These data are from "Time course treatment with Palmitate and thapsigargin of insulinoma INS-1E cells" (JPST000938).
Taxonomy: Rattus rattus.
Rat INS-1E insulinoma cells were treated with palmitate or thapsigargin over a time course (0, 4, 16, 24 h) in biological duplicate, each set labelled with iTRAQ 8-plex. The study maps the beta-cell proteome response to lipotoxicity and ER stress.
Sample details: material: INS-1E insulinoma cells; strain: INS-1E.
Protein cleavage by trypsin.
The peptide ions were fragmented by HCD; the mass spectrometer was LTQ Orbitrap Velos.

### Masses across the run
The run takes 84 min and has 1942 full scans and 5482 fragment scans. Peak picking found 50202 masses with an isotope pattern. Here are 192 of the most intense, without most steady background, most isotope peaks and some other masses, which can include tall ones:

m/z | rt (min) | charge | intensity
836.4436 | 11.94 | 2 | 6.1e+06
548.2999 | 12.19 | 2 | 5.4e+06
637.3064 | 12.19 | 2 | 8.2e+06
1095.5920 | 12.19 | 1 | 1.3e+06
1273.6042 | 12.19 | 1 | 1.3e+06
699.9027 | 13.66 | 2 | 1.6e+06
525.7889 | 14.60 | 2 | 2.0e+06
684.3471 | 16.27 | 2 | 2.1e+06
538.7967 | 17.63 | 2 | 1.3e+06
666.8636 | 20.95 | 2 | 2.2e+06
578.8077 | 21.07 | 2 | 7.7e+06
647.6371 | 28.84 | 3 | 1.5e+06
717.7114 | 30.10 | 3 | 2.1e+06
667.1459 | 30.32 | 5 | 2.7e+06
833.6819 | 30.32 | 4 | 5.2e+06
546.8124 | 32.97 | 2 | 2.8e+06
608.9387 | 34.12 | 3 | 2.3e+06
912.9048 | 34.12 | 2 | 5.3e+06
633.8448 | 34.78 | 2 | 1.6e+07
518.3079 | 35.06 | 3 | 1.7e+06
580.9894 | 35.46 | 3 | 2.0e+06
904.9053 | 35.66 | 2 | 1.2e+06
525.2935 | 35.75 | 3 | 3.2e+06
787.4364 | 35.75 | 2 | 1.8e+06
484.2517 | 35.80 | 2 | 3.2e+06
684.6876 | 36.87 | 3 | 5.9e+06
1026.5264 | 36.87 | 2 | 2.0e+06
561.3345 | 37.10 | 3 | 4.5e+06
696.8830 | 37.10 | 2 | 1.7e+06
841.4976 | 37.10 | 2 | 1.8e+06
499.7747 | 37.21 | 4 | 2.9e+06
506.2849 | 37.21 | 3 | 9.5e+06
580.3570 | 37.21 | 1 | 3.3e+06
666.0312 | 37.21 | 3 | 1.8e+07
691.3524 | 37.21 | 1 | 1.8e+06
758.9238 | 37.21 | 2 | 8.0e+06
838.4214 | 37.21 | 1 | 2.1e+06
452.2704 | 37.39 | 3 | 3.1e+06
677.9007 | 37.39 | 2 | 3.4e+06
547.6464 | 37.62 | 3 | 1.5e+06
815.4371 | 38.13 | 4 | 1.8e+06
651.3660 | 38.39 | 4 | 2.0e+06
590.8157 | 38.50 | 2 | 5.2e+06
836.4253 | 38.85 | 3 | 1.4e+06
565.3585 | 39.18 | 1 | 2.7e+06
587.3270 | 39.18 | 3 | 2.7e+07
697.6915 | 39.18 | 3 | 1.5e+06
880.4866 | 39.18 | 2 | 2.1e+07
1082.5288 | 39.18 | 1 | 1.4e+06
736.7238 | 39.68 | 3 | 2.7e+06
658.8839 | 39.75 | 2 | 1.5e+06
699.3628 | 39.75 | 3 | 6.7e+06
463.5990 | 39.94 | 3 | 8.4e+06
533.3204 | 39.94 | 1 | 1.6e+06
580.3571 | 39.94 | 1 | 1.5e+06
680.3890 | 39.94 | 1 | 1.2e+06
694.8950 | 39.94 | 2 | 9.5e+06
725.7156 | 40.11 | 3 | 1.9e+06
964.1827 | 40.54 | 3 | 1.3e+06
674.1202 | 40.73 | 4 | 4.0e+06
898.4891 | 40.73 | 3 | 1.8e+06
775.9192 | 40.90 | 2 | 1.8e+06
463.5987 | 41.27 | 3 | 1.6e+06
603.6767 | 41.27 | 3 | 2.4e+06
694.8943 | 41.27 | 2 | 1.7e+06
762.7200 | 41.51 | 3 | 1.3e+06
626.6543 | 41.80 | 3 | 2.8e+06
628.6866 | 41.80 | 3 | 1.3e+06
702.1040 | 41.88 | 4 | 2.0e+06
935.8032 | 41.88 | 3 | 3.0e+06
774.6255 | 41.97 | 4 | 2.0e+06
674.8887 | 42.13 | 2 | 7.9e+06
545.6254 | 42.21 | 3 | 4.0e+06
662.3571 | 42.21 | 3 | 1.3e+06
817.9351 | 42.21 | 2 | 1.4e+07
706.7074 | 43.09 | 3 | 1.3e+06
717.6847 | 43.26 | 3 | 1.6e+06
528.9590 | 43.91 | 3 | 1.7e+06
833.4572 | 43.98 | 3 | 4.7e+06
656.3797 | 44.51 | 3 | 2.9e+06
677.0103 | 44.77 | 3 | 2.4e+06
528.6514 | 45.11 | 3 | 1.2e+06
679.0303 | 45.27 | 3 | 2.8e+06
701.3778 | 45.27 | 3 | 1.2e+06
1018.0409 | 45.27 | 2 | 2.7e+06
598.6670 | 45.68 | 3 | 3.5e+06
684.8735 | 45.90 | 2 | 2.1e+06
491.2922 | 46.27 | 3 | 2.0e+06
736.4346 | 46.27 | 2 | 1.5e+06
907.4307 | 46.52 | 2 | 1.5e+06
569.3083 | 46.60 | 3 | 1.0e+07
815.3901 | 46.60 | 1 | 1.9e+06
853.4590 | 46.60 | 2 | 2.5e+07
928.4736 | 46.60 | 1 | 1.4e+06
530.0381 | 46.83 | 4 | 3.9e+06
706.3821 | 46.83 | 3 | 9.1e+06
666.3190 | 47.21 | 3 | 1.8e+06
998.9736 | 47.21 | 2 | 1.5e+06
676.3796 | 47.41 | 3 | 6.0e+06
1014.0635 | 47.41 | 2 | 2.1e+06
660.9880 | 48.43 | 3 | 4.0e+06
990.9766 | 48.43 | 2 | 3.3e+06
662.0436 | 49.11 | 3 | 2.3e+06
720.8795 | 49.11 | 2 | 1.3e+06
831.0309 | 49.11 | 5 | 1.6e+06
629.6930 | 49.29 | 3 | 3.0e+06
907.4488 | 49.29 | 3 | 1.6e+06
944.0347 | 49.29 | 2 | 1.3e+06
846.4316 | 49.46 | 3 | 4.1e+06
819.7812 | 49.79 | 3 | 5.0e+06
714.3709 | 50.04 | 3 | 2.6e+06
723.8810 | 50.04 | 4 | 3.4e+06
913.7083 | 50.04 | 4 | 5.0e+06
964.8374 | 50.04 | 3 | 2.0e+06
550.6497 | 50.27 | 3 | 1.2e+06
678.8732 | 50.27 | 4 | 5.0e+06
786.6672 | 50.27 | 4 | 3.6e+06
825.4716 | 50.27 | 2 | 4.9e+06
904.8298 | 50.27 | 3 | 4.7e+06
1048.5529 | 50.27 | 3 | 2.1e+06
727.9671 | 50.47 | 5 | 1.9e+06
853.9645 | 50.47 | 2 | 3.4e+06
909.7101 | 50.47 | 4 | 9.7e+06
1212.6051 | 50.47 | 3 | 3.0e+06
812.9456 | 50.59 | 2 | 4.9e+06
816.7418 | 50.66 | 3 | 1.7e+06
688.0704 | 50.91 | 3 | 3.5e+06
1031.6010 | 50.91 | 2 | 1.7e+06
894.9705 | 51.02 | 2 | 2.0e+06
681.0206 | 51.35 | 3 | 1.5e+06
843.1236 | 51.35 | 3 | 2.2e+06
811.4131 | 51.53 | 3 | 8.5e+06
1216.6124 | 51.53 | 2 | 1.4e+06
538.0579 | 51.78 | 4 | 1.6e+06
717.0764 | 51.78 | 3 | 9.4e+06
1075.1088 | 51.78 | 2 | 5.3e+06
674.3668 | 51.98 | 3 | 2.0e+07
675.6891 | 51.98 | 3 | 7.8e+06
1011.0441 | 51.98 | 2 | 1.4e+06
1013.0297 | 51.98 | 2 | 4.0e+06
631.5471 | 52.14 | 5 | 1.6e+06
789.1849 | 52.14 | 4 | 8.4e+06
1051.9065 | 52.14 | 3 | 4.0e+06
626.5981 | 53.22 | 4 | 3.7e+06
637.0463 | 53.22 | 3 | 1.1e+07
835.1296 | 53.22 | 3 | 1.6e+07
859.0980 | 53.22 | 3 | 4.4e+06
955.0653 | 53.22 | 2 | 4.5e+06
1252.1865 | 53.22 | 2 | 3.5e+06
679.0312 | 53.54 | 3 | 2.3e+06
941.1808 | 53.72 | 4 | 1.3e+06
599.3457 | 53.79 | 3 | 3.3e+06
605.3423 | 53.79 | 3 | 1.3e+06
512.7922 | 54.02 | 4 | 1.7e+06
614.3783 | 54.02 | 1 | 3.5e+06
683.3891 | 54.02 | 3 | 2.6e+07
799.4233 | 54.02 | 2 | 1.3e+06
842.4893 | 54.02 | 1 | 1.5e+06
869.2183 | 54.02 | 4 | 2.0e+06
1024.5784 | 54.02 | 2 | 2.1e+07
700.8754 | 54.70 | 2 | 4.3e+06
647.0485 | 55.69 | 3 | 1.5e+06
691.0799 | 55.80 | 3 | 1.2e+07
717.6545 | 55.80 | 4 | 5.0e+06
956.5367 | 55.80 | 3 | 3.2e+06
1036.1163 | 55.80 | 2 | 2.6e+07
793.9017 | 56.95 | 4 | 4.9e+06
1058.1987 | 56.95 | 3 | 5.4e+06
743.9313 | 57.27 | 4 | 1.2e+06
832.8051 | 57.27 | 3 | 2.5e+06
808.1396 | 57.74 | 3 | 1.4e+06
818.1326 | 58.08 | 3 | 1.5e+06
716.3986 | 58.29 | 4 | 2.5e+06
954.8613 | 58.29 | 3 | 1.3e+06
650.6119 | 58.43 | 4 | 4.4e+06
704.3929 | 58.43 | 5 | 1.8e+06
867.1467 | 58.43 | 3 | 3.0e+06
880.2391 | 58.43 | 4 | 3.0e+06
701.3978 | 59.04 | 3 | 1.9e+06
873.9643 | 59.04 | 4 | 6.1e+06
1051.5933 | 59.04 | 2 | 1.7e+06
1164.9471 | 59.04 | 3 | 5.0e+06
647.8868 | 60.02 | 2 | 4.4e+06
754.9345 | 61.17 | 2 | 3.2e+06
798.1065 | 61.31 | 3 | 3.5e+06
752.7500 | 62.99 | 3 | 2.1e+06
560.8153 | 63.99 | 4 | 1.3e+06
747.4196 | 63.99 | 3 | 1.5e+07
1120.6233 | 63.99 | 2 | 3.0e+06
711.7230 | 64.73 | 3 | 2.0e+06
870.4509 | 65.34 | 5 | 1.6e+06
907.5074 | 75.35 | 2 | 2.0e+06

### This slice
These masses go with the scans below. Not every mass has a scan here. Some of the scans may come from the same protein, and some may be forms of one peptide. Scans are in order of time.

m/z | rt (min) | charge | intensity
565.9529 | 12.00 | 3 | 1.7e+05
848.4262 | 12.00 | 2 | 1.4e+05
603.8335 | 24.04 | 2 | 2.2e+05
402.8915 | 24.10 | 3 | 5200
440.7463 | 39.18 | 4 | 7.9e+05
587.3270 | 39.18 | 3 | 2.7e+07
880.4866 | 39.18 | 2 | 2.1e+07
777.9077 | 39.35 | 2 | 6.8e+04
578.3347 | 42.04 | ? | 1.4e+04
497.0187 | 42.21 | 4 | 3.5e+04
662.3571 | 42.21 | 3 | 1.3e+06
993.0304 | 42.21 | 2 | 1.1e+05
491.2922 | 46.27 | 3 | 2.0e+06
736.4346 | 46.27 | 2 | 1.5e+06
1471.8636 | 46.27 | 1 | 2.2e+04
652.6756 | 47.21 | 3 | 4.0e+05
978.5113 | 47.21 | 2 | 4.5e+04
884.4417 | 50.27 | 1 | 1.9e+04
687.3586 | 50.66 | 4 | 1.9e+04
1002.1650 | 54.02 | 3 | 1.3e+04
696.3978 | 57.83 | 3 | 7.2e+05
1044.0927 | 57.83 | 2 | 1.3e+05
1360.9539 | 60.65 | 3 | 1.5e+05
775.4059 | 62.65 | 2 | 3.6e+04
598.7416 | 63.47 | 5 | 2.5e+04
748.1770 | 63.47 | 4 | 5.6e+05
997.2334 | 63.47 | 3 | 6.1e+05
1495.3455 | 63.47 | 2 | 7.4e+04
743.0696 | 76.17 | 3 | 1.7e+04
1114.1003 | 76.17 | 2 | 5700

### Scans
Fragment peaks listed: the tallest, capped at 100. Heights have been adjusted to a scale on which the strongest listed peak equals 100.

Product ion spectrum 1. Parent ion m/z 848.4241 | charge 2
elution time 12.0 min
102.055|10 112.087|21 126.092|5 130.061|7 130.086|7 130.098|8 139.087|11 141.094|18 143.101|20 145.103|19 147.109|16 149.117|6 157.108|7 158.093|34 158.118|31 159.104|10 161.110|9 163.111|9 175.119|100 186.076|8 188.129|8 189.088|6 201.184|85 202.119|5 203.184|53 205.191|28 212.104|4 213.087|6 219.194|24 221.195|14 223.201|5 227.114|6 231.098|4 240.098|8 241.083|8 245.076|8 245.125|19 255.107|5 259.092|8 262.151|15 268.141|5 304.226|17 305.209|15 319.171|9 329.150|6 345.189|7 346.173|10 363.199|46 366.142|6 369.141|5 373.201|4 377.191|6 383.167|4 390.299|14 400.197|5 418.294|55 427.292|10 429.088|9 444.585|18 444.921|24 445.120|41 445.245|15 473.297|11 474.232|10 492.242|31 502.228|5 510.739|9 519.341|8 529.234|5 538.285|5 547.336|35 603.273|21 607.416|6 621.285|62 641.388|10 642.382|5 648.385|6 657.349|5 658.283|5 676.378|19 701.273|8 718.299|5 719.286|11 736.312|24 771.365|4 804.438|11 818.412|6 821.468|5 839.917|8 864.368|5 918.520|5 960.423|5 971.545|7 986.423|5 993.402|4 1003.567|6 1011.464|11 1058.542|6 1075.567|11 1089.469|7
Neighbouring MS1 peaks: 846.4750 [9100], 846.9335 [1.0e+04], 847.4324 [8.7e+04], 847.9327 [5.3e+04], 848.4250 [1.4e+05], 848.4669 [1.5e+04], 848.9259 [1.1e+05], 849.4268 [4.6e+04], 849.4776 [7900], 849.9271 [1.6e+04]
Plausible peptides:
#1 (+304.21)-LEEQRDEETSR (99%)
Source protein: Unconventional myosin-XVIIIa (Myo18a, D3ZFD0, Rattus norvegicus)
Labelled peaks: y1 = 175.119, y5 = 621.285, b1 = 418.294, y3 = 363.199, b2 = 547.336, y1-NH3 = 158.093, y4 = 492.242, y6 = 736.312, y5-H2O = 603.273, immonium R-NH3 = 112.087, b3 = 676.378, y2-NH3 = 245.125, y2 = 262.151, tag ion = 305.209, a1 = 390.299, y6-NH3 = 719.286, b4 = 804.438, b6 = 1075.567, y3-NH3 = 346.173, immonium E = 102.055, y4-H2O = 474.232, y8^2+ = 510.739, int(EE-H2O) = 241.083, a2 = 519.341, int(DE) = 245.076, prec-NH3^2+ = 839.917, int(EE) = 259.092, y1-H2O = 157.108, y3-H2O = 345.189, b6-NH3 = 1058.542, a3 = 648.385, int(TS) = 189.088, int(ET-H2O) = 213.087, int(EQRD) = 529.234, y8-NH3^2+ = 502.228, int(QRD) = 400.197, y6-H2O = 718.299, b6^2+ = 538.285, int(ET) = 231.098

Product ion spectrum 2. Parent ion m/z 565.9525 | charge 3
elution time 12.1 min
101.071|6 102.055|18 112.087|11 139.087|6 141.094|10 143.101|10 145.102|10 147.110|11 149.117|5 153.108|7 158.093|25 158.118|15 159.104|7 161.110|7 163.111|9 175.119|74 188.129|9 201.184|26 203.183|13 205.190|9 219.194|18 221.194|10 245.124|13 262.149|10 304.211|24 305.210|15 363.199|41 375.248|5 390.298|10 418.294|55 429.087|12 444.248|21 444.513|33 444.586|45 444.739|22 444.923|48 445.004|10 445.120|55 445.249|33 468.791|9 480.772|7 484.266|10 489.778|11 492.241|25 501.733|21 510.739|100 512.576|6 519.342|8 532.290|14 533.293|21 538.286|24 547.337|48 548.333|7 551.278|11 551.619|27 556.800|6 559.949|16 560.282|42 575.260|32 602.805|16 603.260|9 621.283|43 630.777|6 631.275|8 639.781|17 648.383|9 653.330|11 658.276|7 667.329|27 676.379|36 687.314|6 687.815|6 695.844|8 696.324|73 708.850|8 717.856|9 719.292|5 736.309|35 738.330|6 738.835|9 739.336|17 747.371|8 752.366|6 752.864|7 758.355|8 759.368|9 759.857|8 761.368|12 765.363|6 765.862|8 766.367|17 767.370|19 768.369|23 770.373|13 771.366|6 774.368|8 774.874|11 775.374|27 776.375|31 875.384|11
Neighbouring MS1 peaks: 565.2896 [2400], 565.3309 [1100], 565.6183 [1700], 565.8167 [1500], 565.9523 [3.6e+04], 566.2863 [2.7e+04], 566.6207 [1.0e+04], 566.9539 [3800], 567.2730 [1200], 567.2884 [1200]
Same neutral mass as scan 1, in a different charge state and at about the same time. The peaks in common include that scan's b6^2+, y1, y2, y3, y4, y5, y6 and y8^2+.
Plausible peptides:
#1 (+304.21)-LEEQRDEETSR (99%)
Source protein: Unconventional myosin-XVIIIa (Myo18a, D3ZFD0, Rattus norvegicus)
Labelled peaks: y8^2+ = 510.739, y1 = 175.119, b1 = 418.294, b2 = 547.337, y5 = 621.283, prec-NH3^3+ = 560.282, y3 = 363.199, b3 = 676.379, y6 = 736.309, y9^2+ = 575.260, b8^2+ = 667.329, y4 = 492.241, y1-NH3 = 158.093, b6^2+ = 538.286, y8-H2O^2+ = 501.733, immonium E = 102.055, y10^2+ = 639.781, prec-H2O^3+ = 559.949, b7^2+ = 602.805, tag ion = 305.210, y2-NH3 = 245.124, b10^2+ = 761.368, immonium R-NH3 = 112.087, y7-NH3 = 875.384, y2 = 262.149, a1 = 390.298, b9^2+ = 717.856, a3 = 648.383, y10-NH3^2+ = 631.275, a2 = 519.342, b9-H2O^2+ = 708.850, b5^2+ = 480.772, b2 isotope = 548.333, b10-NH3^2+ = 752.864, b10-H2O^2+ = 752.366, immonium Q = 101.071, y10-H2O^2+ = 630.777, y6-NH3 = 719.292

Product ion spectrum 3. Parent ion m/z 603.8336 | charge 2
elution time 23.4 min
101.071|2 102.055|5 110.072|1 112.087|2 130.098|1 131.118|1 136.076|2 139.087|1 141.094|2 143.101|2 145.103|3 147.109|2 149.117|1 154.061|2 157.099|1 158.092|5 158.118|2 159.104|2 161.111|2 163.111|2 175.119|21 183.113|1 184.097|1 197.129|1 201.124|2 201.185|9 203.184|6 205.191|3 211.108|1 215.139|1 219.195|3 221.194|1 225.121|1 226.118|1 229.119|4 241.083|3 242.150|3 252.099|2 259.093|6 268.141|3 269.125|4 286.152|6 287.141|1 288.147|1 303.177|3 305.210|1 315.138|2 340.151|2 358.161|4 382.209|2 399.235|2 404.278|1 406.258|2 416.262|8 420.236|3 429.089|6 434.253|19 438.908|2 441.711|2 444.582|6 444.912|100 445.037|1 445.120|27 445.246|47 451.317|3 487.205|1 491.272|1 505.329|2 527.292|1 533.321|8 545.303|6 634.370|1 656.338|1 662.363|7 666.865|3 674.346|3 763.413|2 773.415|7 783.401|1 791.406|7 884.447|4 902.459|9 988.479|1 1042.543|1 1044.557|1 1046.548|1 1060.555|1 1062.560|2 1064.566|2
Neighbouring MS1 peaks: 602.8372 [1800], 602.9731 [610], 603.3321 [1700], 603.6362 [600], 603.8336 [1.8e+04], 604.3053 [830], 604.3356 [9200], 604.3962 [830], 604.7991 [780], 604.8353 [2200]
Plausible peptides:
#1 (+304.21)-EVEELQR (99%)
Source protein: Regulator of microtubule dynamics protein 3 (Rmdn3, Q66H15, Rattus norvegicus)
Labelled peaks: y1 = 175.119, b1 = 434.253, b2 = 533.321, y3 = 416.262, b3 = 662.363, y6 = 773.415, b4 = 791.406, y4 = 545.303, y2-NH3 = 286.152, immonium E = 102.055, y1-NH3 = 158.092, int(VEE) = 358.161, y5 = 674.346, y2 = 303.177, a4 = 763.413, immonium R-NH3 = 112.087, int(VEE-H2O) = 340.151, a2 = 505.329, y3-NH3 = 399.235, a1 = 406.258, immonium Q = 101.071, y5-H2O = 656.338, tag ion = 305.210, a3 = 634.370, y4-H2O = 527.292

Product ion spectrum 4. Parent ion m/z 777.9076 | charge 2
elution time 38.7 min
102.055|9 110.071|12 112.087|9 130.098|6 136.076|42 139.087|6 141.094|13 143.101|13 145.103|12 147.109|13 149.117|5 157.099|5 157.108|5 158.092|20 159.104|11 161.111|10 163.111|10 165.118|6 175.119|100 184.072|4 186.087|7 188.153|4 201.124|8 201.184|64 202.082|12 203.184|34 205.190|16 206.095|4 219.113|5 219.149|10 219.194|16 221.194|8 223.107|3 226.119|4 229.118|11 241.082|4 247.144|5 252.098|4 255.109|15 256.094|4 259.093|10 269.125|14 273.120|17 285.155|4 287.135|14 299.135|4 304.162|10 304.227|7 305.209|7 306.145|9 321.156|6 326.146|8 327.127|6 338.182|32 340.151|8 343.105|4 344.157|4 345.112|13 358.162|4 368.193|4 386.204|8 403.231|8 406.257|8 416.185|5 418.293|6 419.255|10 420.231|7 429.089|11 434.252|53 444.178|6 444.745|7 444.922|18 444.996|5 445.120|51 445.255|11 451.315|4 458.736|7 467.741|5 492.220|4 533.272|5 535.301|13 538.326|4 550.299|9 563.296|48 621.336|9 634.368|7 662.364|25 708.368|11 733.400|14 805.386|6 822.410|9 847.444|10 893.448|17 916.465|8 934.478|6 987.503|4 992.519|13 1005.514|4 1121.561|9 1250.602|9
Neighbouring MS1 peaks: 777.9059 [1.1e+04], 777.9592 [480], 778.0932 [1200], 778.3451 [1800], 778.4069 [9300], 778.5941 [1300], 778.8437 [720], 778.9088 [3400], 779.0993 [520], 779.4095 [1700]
Plausible peptides:
#1 (+304.21)-EQ(+0.98)VANSAFVER (99%)
Source protein: Heat shock protein HSP 90-beta (Hsp90ab1, P34058, Rattus norvegicus)
Labelled peaks: y1 = 175.119, b1 = 434.252, b2 = 563.296, b3 = 662.364, y1-NH3 = 158.092, y8 = 893.448, int(ANS) = 273.120, int(ANS-H2O) = 255.109, y2-NH3 = 287.135, b4 = 733.400, a2 = 535.301, y9 = 992.519, y6 = 708.368, b5 = 847.444, y2 = 304.162, y5 = 621.336, immonium R-NH3 = 112.087, y4 = 550.299, immonium E = 102.055, int(SAF) = 306.145, y10 = 1121.561, y7 = 822.410, y3-NH3 = 386.204, y3 = 403.231, b6-H2O = 916.465, a1 = 406.257, a3 = 634.368, tag ion = 305.209, y7-NH3 = 805.386, b6 = 934.478, y4-NH3 = 533.272, y1-H2O = 157.108, int(ANSA) = 344.157, b7 = 1005.514, int(VAN) = 285.155, b7-H2O = 987.503

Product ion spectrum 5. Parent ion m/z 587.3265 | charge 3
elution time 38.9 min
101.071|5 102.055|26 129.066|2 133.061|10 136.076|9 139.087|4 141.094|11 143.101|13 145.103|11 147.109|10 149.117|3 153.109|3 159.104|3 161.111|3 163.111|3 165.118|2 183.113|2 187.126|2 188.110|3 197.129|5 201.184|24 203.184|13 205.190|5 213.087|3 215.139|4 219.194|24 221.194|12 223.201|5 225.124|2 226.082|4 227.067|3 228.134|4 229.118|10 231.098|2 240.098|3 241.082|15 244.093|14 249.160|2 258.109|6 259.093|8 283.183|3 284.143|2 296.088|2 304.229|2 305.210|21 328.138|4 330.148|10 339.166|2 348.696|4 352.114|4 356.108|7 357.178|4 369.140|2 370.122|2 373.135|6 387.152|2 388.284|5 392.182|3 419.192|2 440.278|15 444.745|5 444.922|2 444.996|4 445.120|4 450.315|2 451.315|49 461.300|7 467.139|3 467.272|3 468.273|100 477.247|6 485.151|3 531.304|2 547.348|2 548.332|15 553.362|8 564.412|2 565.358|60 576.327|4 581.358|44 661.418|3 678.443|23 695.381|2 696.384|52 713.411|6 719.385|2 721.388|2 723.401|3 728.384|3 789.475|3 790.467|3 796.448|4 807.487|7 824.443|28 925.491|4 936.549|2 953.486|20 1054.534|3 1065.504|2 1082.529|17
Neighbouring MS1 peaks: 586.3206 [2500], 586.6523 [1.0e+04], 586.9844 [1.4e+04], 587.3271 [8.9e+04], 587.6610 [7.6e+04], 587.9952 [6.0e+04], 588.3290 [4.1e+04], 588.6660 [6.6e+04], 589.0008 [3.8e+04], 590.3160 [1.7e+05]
Plausible peptides:
#1 (+304.21)-YIDQEELNK(+304.21) (99%)
Source protein: Heat shock protein HSP 90-beta (Hsp90ab1, P34058, Rattus norvegicus) (or a close relative)
Labelled peaks: b1 = 468.273, y2 = 565.358, b3 = 696.384, y1 = 451.315, b2 = 581.358, b4 = 824.443, immonium E = 102.055, y3 = 678.443, tag ion = 305.210, b5 = 953.486, b6 = 1082.529, a1 = 440.278, int(EE-H2O) = 241.082, y2-NH3 = 548.332, int(DQ) = 244.093, int(ID) = 229.118, immonium Y = 136.076, a2 = 553.362, int(EE) = 259.093, y4 = 807.487, int(QE) = 258.109, int(DQE) = 373.135, immonium Q = 101.071, int(IDQ) = 357.178, a4 = 796.448, a5 = 925.491, int(LN) = 228.134, y4-H2O = 789.475, y3-NH3 = 661.418, y4-NH3 = 790.467, y2^2+ = 283.183, a6 = 1054.534, int(QE-H2O) = 240.098, y2-H2O = 547.348, int(QEE-H2O) = 369.140, int(EE-CO) = 231.098, int(QEE) = 387.152, b6-NH3 = 1065.504

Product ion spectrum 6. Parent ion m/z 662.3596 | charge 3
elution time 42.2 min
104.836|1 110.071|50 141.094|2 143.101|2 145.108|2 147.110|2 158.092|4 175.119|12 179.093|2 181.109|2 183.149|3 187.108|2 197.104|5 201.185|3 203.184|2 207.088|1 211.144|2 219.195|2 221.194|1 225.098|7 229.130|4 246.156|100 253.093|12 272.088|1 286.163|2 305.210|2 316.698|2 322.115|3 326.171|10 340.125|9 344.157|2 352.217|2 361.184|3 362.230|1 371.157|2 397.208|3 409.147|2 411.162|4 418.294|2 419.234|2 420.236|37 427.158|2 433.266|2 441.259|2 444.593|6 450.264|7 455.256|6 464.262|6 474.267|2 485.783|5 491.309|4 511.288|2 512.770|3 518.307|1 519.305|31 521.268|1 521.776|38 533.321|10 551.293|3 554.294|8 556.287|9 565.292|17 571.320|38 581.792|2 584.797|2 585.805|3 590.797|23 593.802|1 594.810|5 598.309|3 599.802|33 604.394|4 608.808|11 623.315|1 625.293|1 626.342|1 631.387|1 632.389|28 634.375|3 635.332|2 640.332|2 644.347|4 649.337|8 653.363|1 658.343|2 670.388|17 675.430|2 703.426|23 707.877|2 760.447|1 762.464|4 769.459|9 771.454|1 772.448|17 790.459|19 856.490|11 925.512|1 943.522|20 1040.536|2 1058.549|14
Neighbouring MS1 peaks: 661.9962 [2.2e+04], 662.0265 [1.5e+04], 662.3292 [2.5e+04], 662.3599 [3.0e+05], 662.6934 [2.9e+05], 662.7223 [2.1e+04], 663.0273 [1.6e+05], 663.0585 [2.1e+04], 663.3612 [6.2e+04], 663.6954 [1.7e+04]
Plausible peptides:
#1 (+304.21)-DVLASHDSSVVPLDAR (99%)
Source protein: Conserved oligomeric Golgi complex subunit 6 (Cog6, Q68FP9, Rattus norvegicus)
Labelled peaks: y2 = 246.156, immonium H = 110.071, y5 = 571.320, b7^2+ = 521.776, b1 = 420.236, b9-H2O^2+ = 599.802, b2 = 519.305, b3 = 632.389, b4 = 703.426, y9 = 943.522, b5 = 790.459, y6 = 670.388, b8^2+ = 565.292, b5-H2O = 772.448, y10 = 1058.549, int(HD) = 253.093, y1 = 175.119, b9^2+ = 608.808, y8 = 856.490, int(PLD) = 326.171, int(SHD) = 340.125, y7 = 769.459, b8-H2O^2+ = 556.287, b10-H2O^2+ = 649.337, y5-NH3 = 554.294, int(SH) = 225.098, b6^2+ = 464.262, b6-H2O^2+ = 455.256, int(SH-CO) = 197.104, a2 = 491.309, y2-NH3 = 229.130, y1-NH3 = 158.092, a5 = 762.464, a3 = 604.394, int(ASHD) = 411.162, y11^2+ = 598.309, y3 = 361.184, b7-H2O^2+ = 512.770, int(PL-CO) = 183.149, int(SHD-H2O) = 322.115, int(PLDA) = 397.208, y3-NH3 = 344.157, y5^2+ = 286.163, b10^2+ = 658.343, int(SHDS) = 427.158, int(PL) = 211.144, b11^2+ = 707.877, a4 = 675.430, y4 = 474.267, int(SV) = 187.108, y10-H2O = 1040.536, tag ion = 305.210, int(SH-H2O) = 207.088, y9-H2O = 925.512, y10-NH3^2+ = 521.268, y6-NH3 = 653.363

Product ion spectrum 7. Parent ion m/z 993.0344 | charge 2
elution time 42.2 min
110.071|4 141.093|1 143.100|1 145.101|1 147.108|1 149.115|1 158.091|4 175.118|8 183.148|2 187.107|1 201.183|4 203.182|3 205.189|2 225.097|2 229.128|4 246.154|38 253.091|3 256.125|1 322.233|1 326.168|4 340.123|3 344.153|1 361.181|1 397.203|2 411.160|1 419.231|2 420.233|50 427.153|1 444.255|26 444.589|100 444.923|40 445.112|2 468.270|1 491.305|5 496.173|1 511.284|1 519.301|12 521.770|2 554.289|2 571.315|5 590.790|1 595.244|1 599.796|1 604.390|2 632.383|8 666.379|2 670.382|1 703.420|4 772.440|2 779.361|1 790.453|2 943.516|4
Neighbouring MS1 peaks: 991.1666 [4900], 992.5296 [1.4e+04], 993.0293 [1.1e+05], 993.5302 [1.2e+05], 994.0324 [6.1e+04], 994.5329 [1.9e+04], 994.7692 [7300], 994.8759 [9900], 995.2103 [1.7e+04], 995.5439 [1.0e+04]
Same neutral mass as scan 6, at another charge and at about the same time. The peaks in common include that scan's b4, b5, y1, y2, y3, y5, y6 and y9.
Plausible peptides:
#1 (+304.21)-DVLASHDSSVVPLDAR (99%)
Source protein: Conserved oligomeric Golgi complex subunit 6 (Cog6, Q68FP9, Rattus norvegicus)
Labelled peaks: b1 = 420.233, y2 = 246.154, b2 = 519.301, y1 = 175.118, b3 = 632.383, a2 = 491.305, y5 = 571.315, y9 = 943.516, int(PLD) = 326.168, immonium H = 110.071, y1-NH3 = 158.091, y2-NH3 = 229.128, b4 = 703.420, int(HD) = 253.091, int(SHD) = 340.123, a3 = 604.390, y5-NH3 = 554.289, int(SH) = 225.097, b5-H2O = 772.440, b5 = 790.453, int(PLDA) = 397.203, y3-NH3 = 344.153, b9-H2O^2+ = 599.796, y6 = 670.382, int(ASHD) = 411.160, y3 = 361.181, int(SHDS) = 427.153, int(SV) = 187.107

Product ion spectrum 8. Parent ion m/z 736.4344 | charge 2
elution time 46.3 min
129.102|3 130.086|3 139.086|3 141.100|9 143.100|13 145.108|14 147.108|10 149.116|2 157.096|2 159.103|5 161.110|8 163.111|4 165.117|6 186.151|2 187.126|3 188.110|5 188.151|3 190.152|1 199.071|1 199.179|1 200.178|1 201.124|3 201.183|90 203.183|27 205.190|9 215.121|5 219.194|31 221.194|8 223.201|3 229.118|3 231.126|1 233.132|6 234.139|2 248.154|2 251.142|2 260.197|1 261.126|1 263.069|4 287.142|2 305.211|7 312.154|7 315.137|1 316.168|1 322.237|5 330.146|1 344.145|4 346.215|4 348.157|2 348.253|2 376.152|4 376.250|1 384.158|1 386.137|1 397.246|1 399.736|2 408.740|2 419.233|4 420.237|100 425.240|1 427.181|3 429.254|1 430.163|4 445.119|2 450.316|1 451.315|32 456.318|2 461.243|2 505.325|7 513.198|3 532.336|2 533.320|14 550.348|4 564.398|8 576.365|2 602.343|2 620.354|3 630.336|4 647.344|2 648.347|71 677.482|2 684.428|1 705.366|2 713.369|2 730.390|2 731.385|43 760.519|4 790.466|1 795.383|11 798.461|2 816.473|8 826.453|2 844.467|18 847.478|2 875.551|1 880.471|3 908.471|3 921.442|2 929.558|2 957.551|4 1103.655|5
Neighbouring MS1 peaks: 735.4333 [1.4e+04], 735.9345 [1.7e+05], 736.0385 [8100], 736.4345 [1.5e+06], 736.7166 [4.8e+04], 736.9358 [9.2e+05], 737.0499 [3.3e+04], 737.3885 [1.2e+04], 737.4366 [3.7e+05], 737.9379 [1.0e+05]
Plausible peptides:
#1 (+304.21)-DLDM(+15.99)LIK(+304.21) (99%)
Source protein: Nucleobindin-2 (Nucb2, Q9JI85, Rattus norvegicus)
Labelled peaks: b1 = 420.237, b3 = 648.347, b4-CH4SO = 731.385, y1 = 451.315, b5-CH4SO = 844.467, b2 = 533.320, b4 = 795.383, y2 = 564.398, a2 = 505.325, tag ion = 305.211, b6-CH4SO = 957.551, y4-CH4SO = 760.519, b3-H2O = 630.336, int(LDM(+15.99)) = 376.152, a3 = 620.354, b5 = 908.471, a5 = 880.471, y3 = 677.482, y5-CH4SO = 875.551

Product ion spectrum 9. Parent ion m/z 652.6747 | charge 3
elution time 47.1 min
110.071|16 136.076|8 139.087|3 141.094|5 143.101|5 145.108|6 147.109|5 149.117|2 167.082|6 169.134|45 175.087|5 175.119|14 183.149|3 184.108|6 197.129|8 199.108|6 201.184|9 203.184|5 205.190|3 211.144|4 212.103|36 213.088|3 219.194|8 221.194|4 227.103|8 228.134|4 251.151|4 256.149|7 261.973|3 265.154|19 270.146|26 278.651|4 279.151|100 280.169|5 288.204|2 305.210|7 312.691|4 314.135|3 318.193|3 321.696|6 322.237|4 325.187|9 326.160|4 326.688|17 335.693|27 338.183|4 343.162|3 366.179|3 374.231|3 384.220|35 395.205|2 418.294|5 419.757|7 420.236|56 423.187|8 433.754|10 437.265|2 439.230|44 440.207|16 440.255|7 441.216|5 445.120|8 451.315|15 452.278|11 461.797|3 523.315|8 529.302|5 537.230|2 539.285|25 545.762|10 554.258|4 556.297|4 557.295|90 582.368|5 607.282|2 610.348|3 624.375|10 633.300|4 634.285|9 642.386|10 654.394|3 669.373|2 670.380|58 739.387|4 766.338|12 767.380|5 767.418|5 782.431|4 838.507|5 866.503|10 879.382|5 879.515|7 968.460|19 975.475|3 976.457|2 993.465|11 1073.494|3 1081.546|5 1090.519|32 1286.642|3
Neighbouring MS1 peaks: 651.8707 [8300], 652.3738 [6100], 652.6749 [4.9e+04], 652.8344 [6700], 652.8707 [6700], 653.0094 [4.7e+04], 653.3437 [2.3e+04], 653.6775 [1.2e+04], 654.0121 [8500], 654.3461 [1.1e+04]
Plausible peptides:
#1 (+304.21)-N(+0.98)HLPVPNLDPDTYR (99%)
Source protein: Sulfite oxidase, mitochondrial (Suox, Q07116, Rattus norvegicus)
Labelled peaks: b2^2+ = 279.151, b2 = 557.295, b3 = 670.380, b1 = 420.236, int(PV-CO) = 169.134, y3 = 439.230, int(PN) = 212.103, b4^2+ = 384.220, y9 = 1090.519, b3^2+ = 335.693, b2-H2O^2+ = 270.146, b3-H2O^2+ = 326.688, y7^2+ = 440.207, immonium H = 110.071, y1 = 175.119, y6 = 766.338, y8 = 993.465, b5^2+ = 433.754, a3 = 642.386, y9^2+ = 545.762, b5 = 866.503, int(PNL) = 325.187, y5-NH3 = 634.285, immonium Y = 136.076, int(PV) = 197.129, tag ion = 305.210, int(PN-CO) = 184.108, a5 = 838.507, a2 = 529.302, int(LP) = 211.144, y4 = 554.258, int(HL) = 251.151, y5^2+ = 326.160, y5-H2O = 633.300, y2 = 338.183, int(NL) = 228.134, int(PDT) = 314.135, int(DP) = 213.088, int(LP-CO) = 183.149, y9-NH3 = 1073.494, int(NLD) = 343.162, y11 = 1286.642, y4-NH3 = 537.230

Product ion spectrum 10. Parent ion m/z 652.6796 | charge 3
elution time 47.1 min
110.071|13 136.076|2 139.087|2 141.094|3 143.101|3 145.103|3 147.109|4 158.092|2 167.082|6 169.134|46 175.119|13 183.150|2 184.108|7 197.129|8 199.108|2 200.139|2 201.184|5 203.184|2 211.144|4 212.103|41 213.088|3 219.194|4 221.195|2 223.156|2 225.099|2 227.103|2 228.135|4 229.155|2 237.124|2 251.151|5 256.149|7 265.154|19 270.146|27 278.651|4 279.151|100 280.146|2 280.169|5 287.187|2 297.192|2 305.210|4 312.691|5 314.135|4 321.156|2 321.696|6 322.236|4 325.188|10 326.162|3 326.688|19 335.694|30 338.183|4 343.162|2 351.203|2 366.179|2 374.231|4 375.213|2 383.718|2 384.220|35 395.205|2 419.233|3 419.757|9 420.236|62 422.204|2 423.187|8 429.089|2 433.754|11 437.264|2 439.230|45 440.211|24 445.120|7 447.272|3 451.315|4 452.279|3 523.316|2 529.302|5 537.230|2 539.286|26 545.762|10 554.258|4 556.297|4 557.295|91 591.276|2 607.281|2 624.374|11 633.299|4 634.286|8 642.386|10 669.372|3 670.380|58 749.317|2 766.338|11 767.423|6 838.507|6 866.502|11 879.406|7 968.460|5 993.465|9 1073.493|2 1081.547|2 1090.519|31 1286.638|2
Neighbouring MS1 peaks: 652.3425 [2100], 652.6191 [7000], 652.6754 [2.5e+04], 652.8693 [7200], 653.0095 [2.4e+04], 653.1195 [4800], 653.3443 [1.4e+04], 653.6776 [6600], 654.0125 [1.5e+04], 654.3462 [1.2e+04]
The same precursor as scan 9 and at about the same time. Shared peaks include that scan's y4, y5^2+, y6, y7^2+, y8, y9, y9^2+ and y11.
Plausible peptides:
#1 (+304.21)-N(+0.98)HLPVPNLDPDTYR (90%)
Source protein: Sulfite oxidase, mitochondrial (Suox, Q07116, Rattus norvegicus)
Labelled peaks: b2^2+ = 279.151, b2 = 557.295, b1 = 420.236, b3 = 670.380, int(PV-CO) = 169.134, y3 = 439.230, int(PN) = 212.103, b4^2+ = 384.220, y9 = 1090.519, b3^2+ = 335.694, b2-H2O^2+ = 270.146, y7^2+ = 440.211, b3-H2O^2+ = 326.688, y1 = 175.119, immonium H = 110.071, b5 = 866.502, b5^2+ = 433.754, y6 = 766.338, int(PNL) = 325.188, y9^2+ = 545.762, a3 = 642.386, y8 = 993.465, y5-NH3 = 634.286, int(PV) = 197.129, y7 = 879.406, int(PN-CO) = 184.108, a5 = 838.507, b4 = 767.423, a2 = 529.302, int(HL) = 251.151, int(LP) = 211.144, y2 = 338.183, tag ion = 305.210, int(NL) = 228.135, int(PDT) = 314.135, y5-H2O = 633.299, y4 = 554.258, int(DP) = 213.088, y5^2+ = 326.162, int(HLPV) = 447.272, int(NLD) = 343.162, immonium Y = 136.076, y11 = 1286.638, y4-NH3 = 537.230, y2-NH3 = 321.156, y9-NH3 = 1073.493, y3-NH3 = 422.204, y1-NH3 = 158.092, int(LP-CO) = 183.150, b4-H2O^2+ = 375.213, int(NL-CO) = 200.139, y6-NH3 = 749.317, int(HL-CO) = 223.156

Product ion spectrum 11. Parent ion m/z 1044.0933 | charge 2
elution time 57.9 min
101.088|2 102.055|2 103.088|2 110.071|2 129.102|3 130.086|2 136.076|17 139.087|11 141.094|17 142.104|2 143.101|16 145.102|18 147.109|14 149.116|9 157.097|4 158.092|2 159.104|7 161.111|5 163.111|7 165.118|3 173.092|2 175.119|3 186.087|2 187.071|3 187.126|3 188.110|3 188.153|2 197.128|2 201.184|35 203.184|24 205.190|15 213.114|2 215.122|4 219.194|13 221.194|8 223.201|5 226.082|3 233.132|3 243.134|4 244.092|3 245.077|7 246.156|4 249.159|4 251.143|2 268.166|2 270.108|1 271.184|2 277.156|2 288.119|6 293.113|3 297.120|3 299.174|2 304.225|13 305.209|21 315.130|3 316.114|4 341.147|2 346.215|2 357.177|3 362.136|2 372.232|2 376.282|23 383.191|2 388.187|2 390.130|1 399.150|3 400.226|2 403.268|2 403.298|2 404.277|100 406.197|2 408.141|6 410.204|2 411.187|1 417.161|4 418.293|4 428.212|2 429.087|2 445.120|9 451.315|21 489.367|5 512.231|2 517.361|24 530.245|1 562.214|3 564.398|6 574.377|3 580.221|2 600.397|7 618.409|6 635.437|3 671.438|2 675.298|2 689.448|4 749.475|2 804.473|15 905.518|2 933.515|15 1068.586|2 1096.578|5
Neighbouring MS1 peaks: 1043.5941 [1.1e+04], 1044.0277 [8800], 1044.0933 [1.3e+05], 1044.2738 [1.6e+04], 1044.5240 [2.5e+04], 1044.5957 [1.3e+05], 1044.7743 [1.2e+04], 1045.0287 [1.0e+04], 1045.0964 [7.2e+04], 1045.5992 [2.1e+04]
Plausible peptides:
#1 (+304.21)-VITADEYLENALK(+304.21) (99%)
Source protein: RCG28487 (Gbp7, A6HW64, Rattus norvegicus)
Labelled peaks: b1 = 404.277, b2 = 517.361, a1 = 376.282, y1 = 451.315, tag ion = 305.209, immonium Y = 136.076, b5 = 804.473, b6 = 933.515, b3-H2O = 600.397, b3 = 618.409, y2 = 564.398, int(TAD) = 288.119, int(DEY) = 408.141, a2 = 489.367, b7 = 1096.578, b4 = 689.448, int(ADE) = 316.114, int(TADE) = 417.161, int(ENA) = 315.130, y3 = 635.437, int(LEN) = 357.177, int(ENA-H2O) = 297.120, b4-H2O = 671.438, immonium E = 102.055, a6 = 905.518, int(LENA) = 428.212, a7 = 1068.586, y4 = 749.475, int(EYL-H2O) = 388.187, int(NAL) = 299.174, int(EYL) = 406.197, int(DEY-H2O) = 390.130, int(TAD-H2O) = 270.108

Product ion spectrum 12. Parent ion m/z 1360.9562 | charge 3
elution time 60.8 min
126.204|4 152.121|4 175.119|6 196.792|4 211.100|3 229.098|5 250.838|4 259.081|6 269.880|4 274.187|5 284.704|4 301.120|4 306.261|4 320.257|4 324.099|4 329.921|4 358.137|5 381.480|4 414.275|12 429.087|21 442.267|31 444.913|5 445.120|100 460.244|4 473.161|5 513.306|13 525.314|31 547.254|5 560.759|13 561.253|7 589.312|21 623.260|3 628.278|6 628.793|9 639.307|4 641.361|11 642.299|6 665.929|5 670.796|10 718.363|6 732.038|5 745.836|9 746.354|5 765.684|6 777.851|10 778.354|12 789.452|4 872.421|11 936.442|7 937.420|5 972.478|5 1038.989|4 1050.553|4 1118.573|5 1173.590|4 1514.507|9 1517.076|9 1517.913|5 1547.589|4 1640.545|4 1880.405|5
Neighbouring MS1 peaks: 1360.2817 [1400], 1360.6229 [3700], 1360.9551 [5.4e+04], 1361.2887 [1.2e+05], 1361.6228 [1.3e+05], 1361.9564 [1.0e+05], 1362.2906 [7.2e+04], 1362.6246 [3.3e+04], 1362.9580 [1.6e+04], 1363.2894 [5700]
Plausible peptides: none found

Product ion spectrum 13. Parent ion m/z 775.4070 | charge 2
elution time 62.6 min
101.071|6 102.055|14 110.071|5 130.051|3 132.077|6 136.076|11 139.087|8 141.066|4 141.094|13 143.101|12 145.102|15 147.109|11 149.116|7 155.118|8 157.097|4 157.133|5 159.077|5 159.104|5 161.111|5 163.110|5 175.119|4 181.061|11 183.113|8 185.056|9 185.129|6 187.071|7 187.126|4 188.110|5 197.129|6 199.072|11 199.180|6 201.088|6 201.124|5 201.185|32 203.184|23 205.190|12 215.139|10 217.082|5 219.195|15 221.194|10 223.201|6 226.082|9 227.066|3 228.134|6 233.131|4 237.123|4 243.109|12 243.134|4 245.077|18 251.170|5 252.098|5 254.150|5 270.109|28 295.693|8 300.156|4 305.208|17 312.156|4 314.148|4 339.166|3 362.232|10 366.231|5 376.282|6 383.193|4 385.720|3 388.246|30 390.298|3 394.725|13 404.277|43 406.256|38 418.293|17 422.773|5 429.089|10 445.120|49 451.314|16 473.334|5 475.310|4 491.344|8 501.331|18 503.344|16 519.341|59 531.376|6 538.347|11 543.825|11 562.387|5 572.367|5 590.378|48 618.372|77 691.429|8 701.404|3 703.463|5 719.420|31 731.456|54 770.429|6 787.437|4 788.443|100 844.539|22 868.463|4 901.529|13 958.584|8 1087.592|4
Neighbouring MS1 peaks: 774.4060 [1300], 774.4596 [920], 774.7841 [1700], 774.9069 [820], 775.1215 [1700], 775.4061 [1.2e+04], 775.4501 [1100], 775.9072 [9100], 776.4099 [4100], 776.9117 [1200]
Plausible peptides: no peptide assigned

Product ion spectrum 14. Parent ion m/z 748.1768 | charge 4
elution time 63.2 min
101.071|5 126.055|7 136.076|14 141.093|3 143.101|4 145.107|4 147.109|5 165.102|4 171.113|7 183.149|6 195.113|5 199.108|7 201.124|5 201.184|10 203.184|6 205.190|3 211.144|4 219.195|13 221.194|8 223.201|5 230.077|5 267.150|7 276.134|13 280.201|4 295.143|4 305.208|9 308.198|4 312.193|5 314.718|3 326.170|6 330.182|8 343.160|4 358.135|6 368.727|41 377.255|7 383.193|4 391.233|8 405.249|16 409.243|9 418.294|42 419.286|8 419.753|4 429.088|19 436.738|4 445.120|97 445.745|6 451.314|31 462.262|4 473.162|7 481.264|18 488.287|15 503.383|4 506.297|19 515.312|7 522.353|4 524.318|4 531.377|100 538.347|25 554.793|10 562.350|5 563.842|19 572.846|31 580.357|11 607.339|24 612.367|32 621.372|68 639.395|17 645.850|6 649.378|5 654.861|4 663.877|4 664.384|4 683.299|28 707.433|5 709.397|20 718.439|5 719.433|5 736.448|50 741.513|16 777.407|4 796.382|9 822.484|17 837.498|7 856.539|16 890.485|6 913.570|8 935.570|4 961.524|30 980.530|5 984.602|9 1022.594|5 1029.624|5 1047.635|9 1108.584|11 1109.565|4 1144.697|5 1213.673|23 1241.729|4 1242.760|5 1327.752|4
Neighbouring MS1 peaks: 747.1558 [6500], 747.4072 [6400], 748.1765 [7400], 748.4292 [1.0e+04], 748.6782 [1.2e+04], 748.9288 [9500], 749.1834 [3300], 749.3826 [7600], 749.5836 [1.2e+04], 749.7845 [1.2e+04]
Plausible peptides:
#1 (+304.21)-LLPIDGANDLFFQPPPLTPTSK(+304.21) (99%)
Source protein: Protein O-GlcNAcase (Oga, Q8VIJ5, Rattus norvegicus)
Labelled peaks: b2 = 531.377, y9^2+ = 621.372, y4 = 736.448, b1 = 418.294, y4^2+ = 368.727, y9-H2O^2+ = 612.367, y1 = 451.314, y8^2+ = 572.846, y2 = 538.347, int(PPLTPT) = 607.339, b9 = 1213.673, int(PPPLT) = 506.297, y8-H2O^2+ = 563.842, y3 = 639.395, b4 = 741.513, b5 = 856.539, int(PPPL) = 405.249, int(FQ) = 276.134, y7 = 1047.635, b7 = 984.602, int(PPLT) = 409.243, tag ion = 305.208, b6 = 913.570, y5 = 837.498, int(TP-CO) = 171.113, int(FF-CO) = 267.150, y7-H2O^2+ = 515.312, int(TP) = 199.108, int(DGAN) = 358.135, int(LP-CO) = 183.149, int(PID) = 326.170, int(PLT) = 312.193, y8 = 1144.697, y7-H2O = 1029.624, y4-NH3 = 719.433, y4-H2O = 718.439, int(ND) = 230.077, int(PP) = 195.113, immonium Q = 101.071, int(FF) = 295.143, a2 = 503.383, int(LP) = 211.144, y7^2+ = 524.318, y9 = 1241.729, int(PPL) = 308.198, int(NDL) = 343.160, int(PIDG) = 383.193

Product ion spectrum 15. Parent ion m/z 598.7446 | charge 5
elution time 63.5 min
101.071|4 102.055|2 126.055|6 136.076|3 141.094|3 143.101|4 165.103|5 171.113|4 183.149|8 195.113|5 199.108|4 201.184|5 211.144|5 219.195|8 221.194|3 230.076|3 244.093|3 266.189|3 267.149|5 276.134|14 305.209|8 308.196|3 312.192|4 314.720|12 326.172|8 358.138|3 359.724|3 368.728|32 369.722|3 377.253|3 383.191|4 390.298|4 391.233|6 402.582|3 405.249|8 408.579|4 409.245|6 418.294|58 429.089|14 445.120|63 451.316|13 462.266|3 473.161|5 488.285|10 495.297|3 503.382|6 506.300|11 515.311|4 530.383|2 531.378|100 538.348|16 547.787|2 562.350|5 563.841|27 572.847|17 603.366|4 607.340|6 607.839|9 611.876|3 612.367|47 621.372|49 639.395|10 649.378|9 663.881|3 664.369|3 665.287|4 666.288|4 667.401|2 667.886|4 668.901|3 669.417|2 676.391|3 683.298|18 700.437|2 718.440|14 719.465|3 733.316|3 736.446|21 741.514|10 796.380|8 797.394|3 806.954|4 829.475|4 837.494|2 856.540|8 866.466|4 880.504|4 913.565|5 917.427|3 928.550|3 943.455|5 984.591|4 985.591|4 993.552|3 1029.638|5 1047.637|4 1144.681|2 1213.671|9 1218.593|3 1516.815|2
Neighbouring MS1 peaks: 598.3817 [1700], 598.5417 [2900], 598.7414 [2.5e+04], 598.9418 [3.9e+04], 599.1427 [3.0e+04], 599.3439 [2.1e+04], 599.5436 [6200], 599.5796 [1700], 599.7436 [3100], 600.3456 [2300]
Same neutral mass as scan 14, in a different charge state and at about the same time. Recurring here: scan 14's y3, y4, y4^2+, y5, y7, y8, y8^2+ and y9^2+.
Plausible peptides:
#1 (+304.21)-LLPIDGANDLFFQPPPLTPTSK(+304.21) (99%)
Source protein: Protein O-GlcNAcase (Oga, Q8VIJ5, Rattus norvegicus)
Labelled peaks: b2 = 531.378, b1 = 418.294, y9^2+ = 621.372, y9-H2O^2+ = 612.367, y4^2+ = 368.728, y8-H2O^2+ = 563.841, y4 = 736.446, y8^2+ = 572.847, y2 = 538.348, int(FQ) = 276.134, y4-H2O = 718.440, y1 = 451.316, int(PPPLT) = 506.300, b4 = 741.514, y3 = 639.395, b9 = 1213.671, int(PID) = 326.172, int(LP-CO) = 183.149, b5 = 856.540, tag ion = 305.209, int(PPPL) = 405.249, int(PPLTPT) = 607.340, a2 = 503.382, int(PPLT) = 409.245, b6 = 913.565, int(LP) = 211.144, int(PP) = 195.113, y7-H2O^2+ = 515.311, y13-NH3^2+ = 880.504, immonium Q = 101.071, int(TP) = 199.108, a1 = 390.298, y7 = 1047.637, b7 isotope = 985.591, int(PLT) = 312.192, int(TP-CO) = 171.113, int(PIDG) = 383.191, b7 = 984.591, int(ND) = 230.076, int(PPL) = 308.196, y10-H2O^2+ = 676.391, int(DGAN) = 358.138, int(DGA) = 244.093, y4-H2O^2+ = 359.724, y5 = 837.494, y8 = 1144.681

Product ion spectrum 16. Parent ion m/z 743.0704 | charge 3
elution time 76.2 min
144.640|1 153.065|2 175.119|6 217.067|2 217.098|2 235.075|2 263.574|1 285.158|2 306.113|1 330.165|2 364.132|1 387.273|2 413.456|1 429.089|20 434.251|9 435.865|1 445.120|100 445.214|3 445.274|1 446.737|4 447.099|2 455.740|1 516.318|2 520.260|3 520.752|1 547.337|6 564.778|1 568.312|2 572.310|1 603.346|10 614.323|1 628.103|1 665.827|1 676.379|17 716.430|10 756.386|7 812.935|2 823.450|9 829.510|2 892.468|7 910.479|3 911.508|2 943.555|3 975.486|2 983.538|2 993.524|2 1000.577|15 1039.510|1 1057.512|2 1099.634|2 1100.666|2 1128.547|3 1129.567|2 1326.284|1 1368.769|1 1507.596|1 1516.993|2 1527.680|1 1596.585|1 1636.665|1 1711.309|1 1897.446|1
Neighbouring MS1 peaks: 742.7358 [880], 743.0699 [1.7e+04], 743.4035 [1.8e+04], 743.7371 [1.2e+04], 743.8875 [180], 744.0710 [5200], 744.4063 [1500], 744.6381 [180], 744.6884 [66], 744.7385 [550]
Plausible peptides:
#1 (+304.21)-ELEFSM(+15.99)AVGNLISELVR (99%)
Source protein: Cullin-9 (Cul9, A0A0G2K652, Rattus norvegicus)
Labelled peaks: b3 = 676.379, y9 = 1000.577, y6 = 716.430, y5 = 603.346, b4 = 823.450, b1 = 434.251, b5-H2O = 892.468, b2 = 547.337, y1 = 175.119, y8 = 943.555, b5 = 910.479, b7 = 1128.547, y3 = 387.273, int(GNL) = 285.158, y7 = 829.510, y10 = 1099.634, y9-NH3 = 983.538, b7 isotope = 1129.567, b6-CH4SO = 993.524, int(ISE) = 330.165, y4 = 516.318, b6 = 1057.512, b6-H2O = 1039.510, int(SM(+15.99)A) = 306.113

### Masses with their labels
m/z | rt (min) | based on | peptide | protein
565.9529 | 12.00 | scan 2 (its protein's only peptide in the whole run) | (+304.21)-LEEQRDEETSR | Myo18a (rests on one peptide)
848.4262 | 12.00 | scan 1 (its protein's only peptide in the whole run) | (+304.21)-LEEQRDEETSR | Myo18a (rests on one peptide)
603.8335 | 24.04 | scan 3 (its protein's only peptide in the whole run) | (+304.21)-EVEELQR | Rmdn3 (rests on one peptide)
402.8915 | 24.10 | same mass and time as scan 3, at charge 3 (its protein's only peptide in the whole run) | (+304.21)-EVEELQR | Rmdn3 (rests on one peptide)
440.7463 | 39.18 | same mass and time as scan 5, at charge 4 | (+304.21)-YIDQEELNK(+304.21) | Hsp90ab1 (or a close relative)
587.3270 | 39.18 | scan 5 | (+304.21)-YIDQEELNK(+304.21) | Hsp90ab1 (or a close relative)
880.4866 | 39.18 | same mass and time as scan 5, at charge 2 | (+304.21)-YIDQEELNK(+304.21) | Hsp90ab1 (or a close relative)
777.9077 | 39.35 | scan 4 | (+304.21)-EQ(+0.98)VANSAFVER | Hsp90ab1
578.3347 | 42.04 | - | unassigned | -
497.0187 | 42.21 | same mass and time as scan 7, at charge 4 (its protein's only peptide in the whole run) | (+304.21)-DVLASHDSSVVPLDAR | Cog6 (rests on one peptide)
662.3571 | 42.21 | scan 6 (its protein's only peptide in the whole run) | (+304.21)-DVLASHDSSVVPLDAR | Cog6 (rests on one peptide)
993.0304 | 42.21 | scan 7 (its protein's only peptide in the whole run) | (+304.21)-DVLASHDSSVVPLDAR | Cog6 (rests on one peptide)
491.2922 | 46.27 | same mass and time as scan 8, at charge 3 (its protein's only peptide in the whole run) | (+304.21)-DLDM(+15.99)LIK(+304.21) | Nucb2 (rests on one peptide)
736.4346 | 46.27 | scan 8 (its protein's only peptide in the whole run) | (+304.21)-DLDM(+15.99)LIK(+304.21) | Nucb2 (rests on one peptide)
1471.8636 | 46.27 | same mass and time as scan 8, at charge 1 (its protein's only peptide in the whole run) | (+304.21)-DLDM(+15.99)LIK(+304.21) | Nucb2 (rests on one peptide)
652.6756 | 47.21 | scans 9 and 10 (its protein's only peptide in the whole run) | (+304.21)-N(+0.98)HLPVPNLDPDTYR | Suox (rests on one peptide)
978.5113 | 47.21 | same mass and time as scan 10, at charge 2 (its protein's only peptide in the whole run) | (+304.21)-N(+0.98)HLPVPNLDPDTYR | Suox (rests on one peptide)
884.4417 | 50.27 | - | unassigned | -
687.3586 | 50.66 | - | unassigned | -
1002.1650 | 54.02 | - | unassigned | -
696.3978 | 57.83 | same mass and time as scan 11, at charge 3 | (+304.21)-VITADEYLENALK(+304.21) | Gbp7
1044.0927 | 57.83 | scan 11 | (+304.21)-VITADEYLENALK(+304.21) | Gbp7
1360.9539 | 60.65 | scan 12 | unassigned | -
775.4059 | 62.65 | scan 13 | unassigned | -
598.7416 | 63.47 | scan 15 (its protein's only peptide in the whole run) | (+304.21)-LLPIDGANDLFFQPPPLTPTSK(+304.21) | Oga (rests on one peptide)
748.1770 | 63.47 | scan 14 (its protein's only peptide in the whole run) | (+304.21)-LLPIDGANDLFFQPPPLTPTSK(+304.21) | Oga (rests on one peptide)
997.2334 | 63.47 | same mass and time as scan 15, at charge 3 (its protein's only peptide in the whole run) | (+304.21)-LLPIDGANDLFFQPPPLTPTSK(+304.21) | Oga (rests on one peptide)
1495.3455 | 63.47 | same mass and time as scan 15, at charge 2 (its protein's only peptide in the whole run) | (+304.21)-LLPIDGANDLFFQPPPLTPTSK(+304.21) | Oga (rests on one peptide)
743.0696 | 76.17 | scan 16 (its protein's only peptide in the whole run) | (+304.21)-ELEFSM(+15.99)AVGNLISELVR | Cul9 (rests on one peptide)
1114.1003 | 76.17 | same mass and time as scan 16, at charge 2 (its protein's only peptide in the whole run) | (+304.21)-ELEFSM(+15.99)AVGNLISELVR | Cul9 (rests on one peptide)

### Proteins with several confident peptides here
- Scans 4 and 5: 2 peptides of Heat shock protein HSP 90-beta (Hsp90ab1, P34058, Rattus norvegicus). These scans cover residues 276-284 and 492-502 of its 724 residues. 1 of the peptides could also come from a close relative.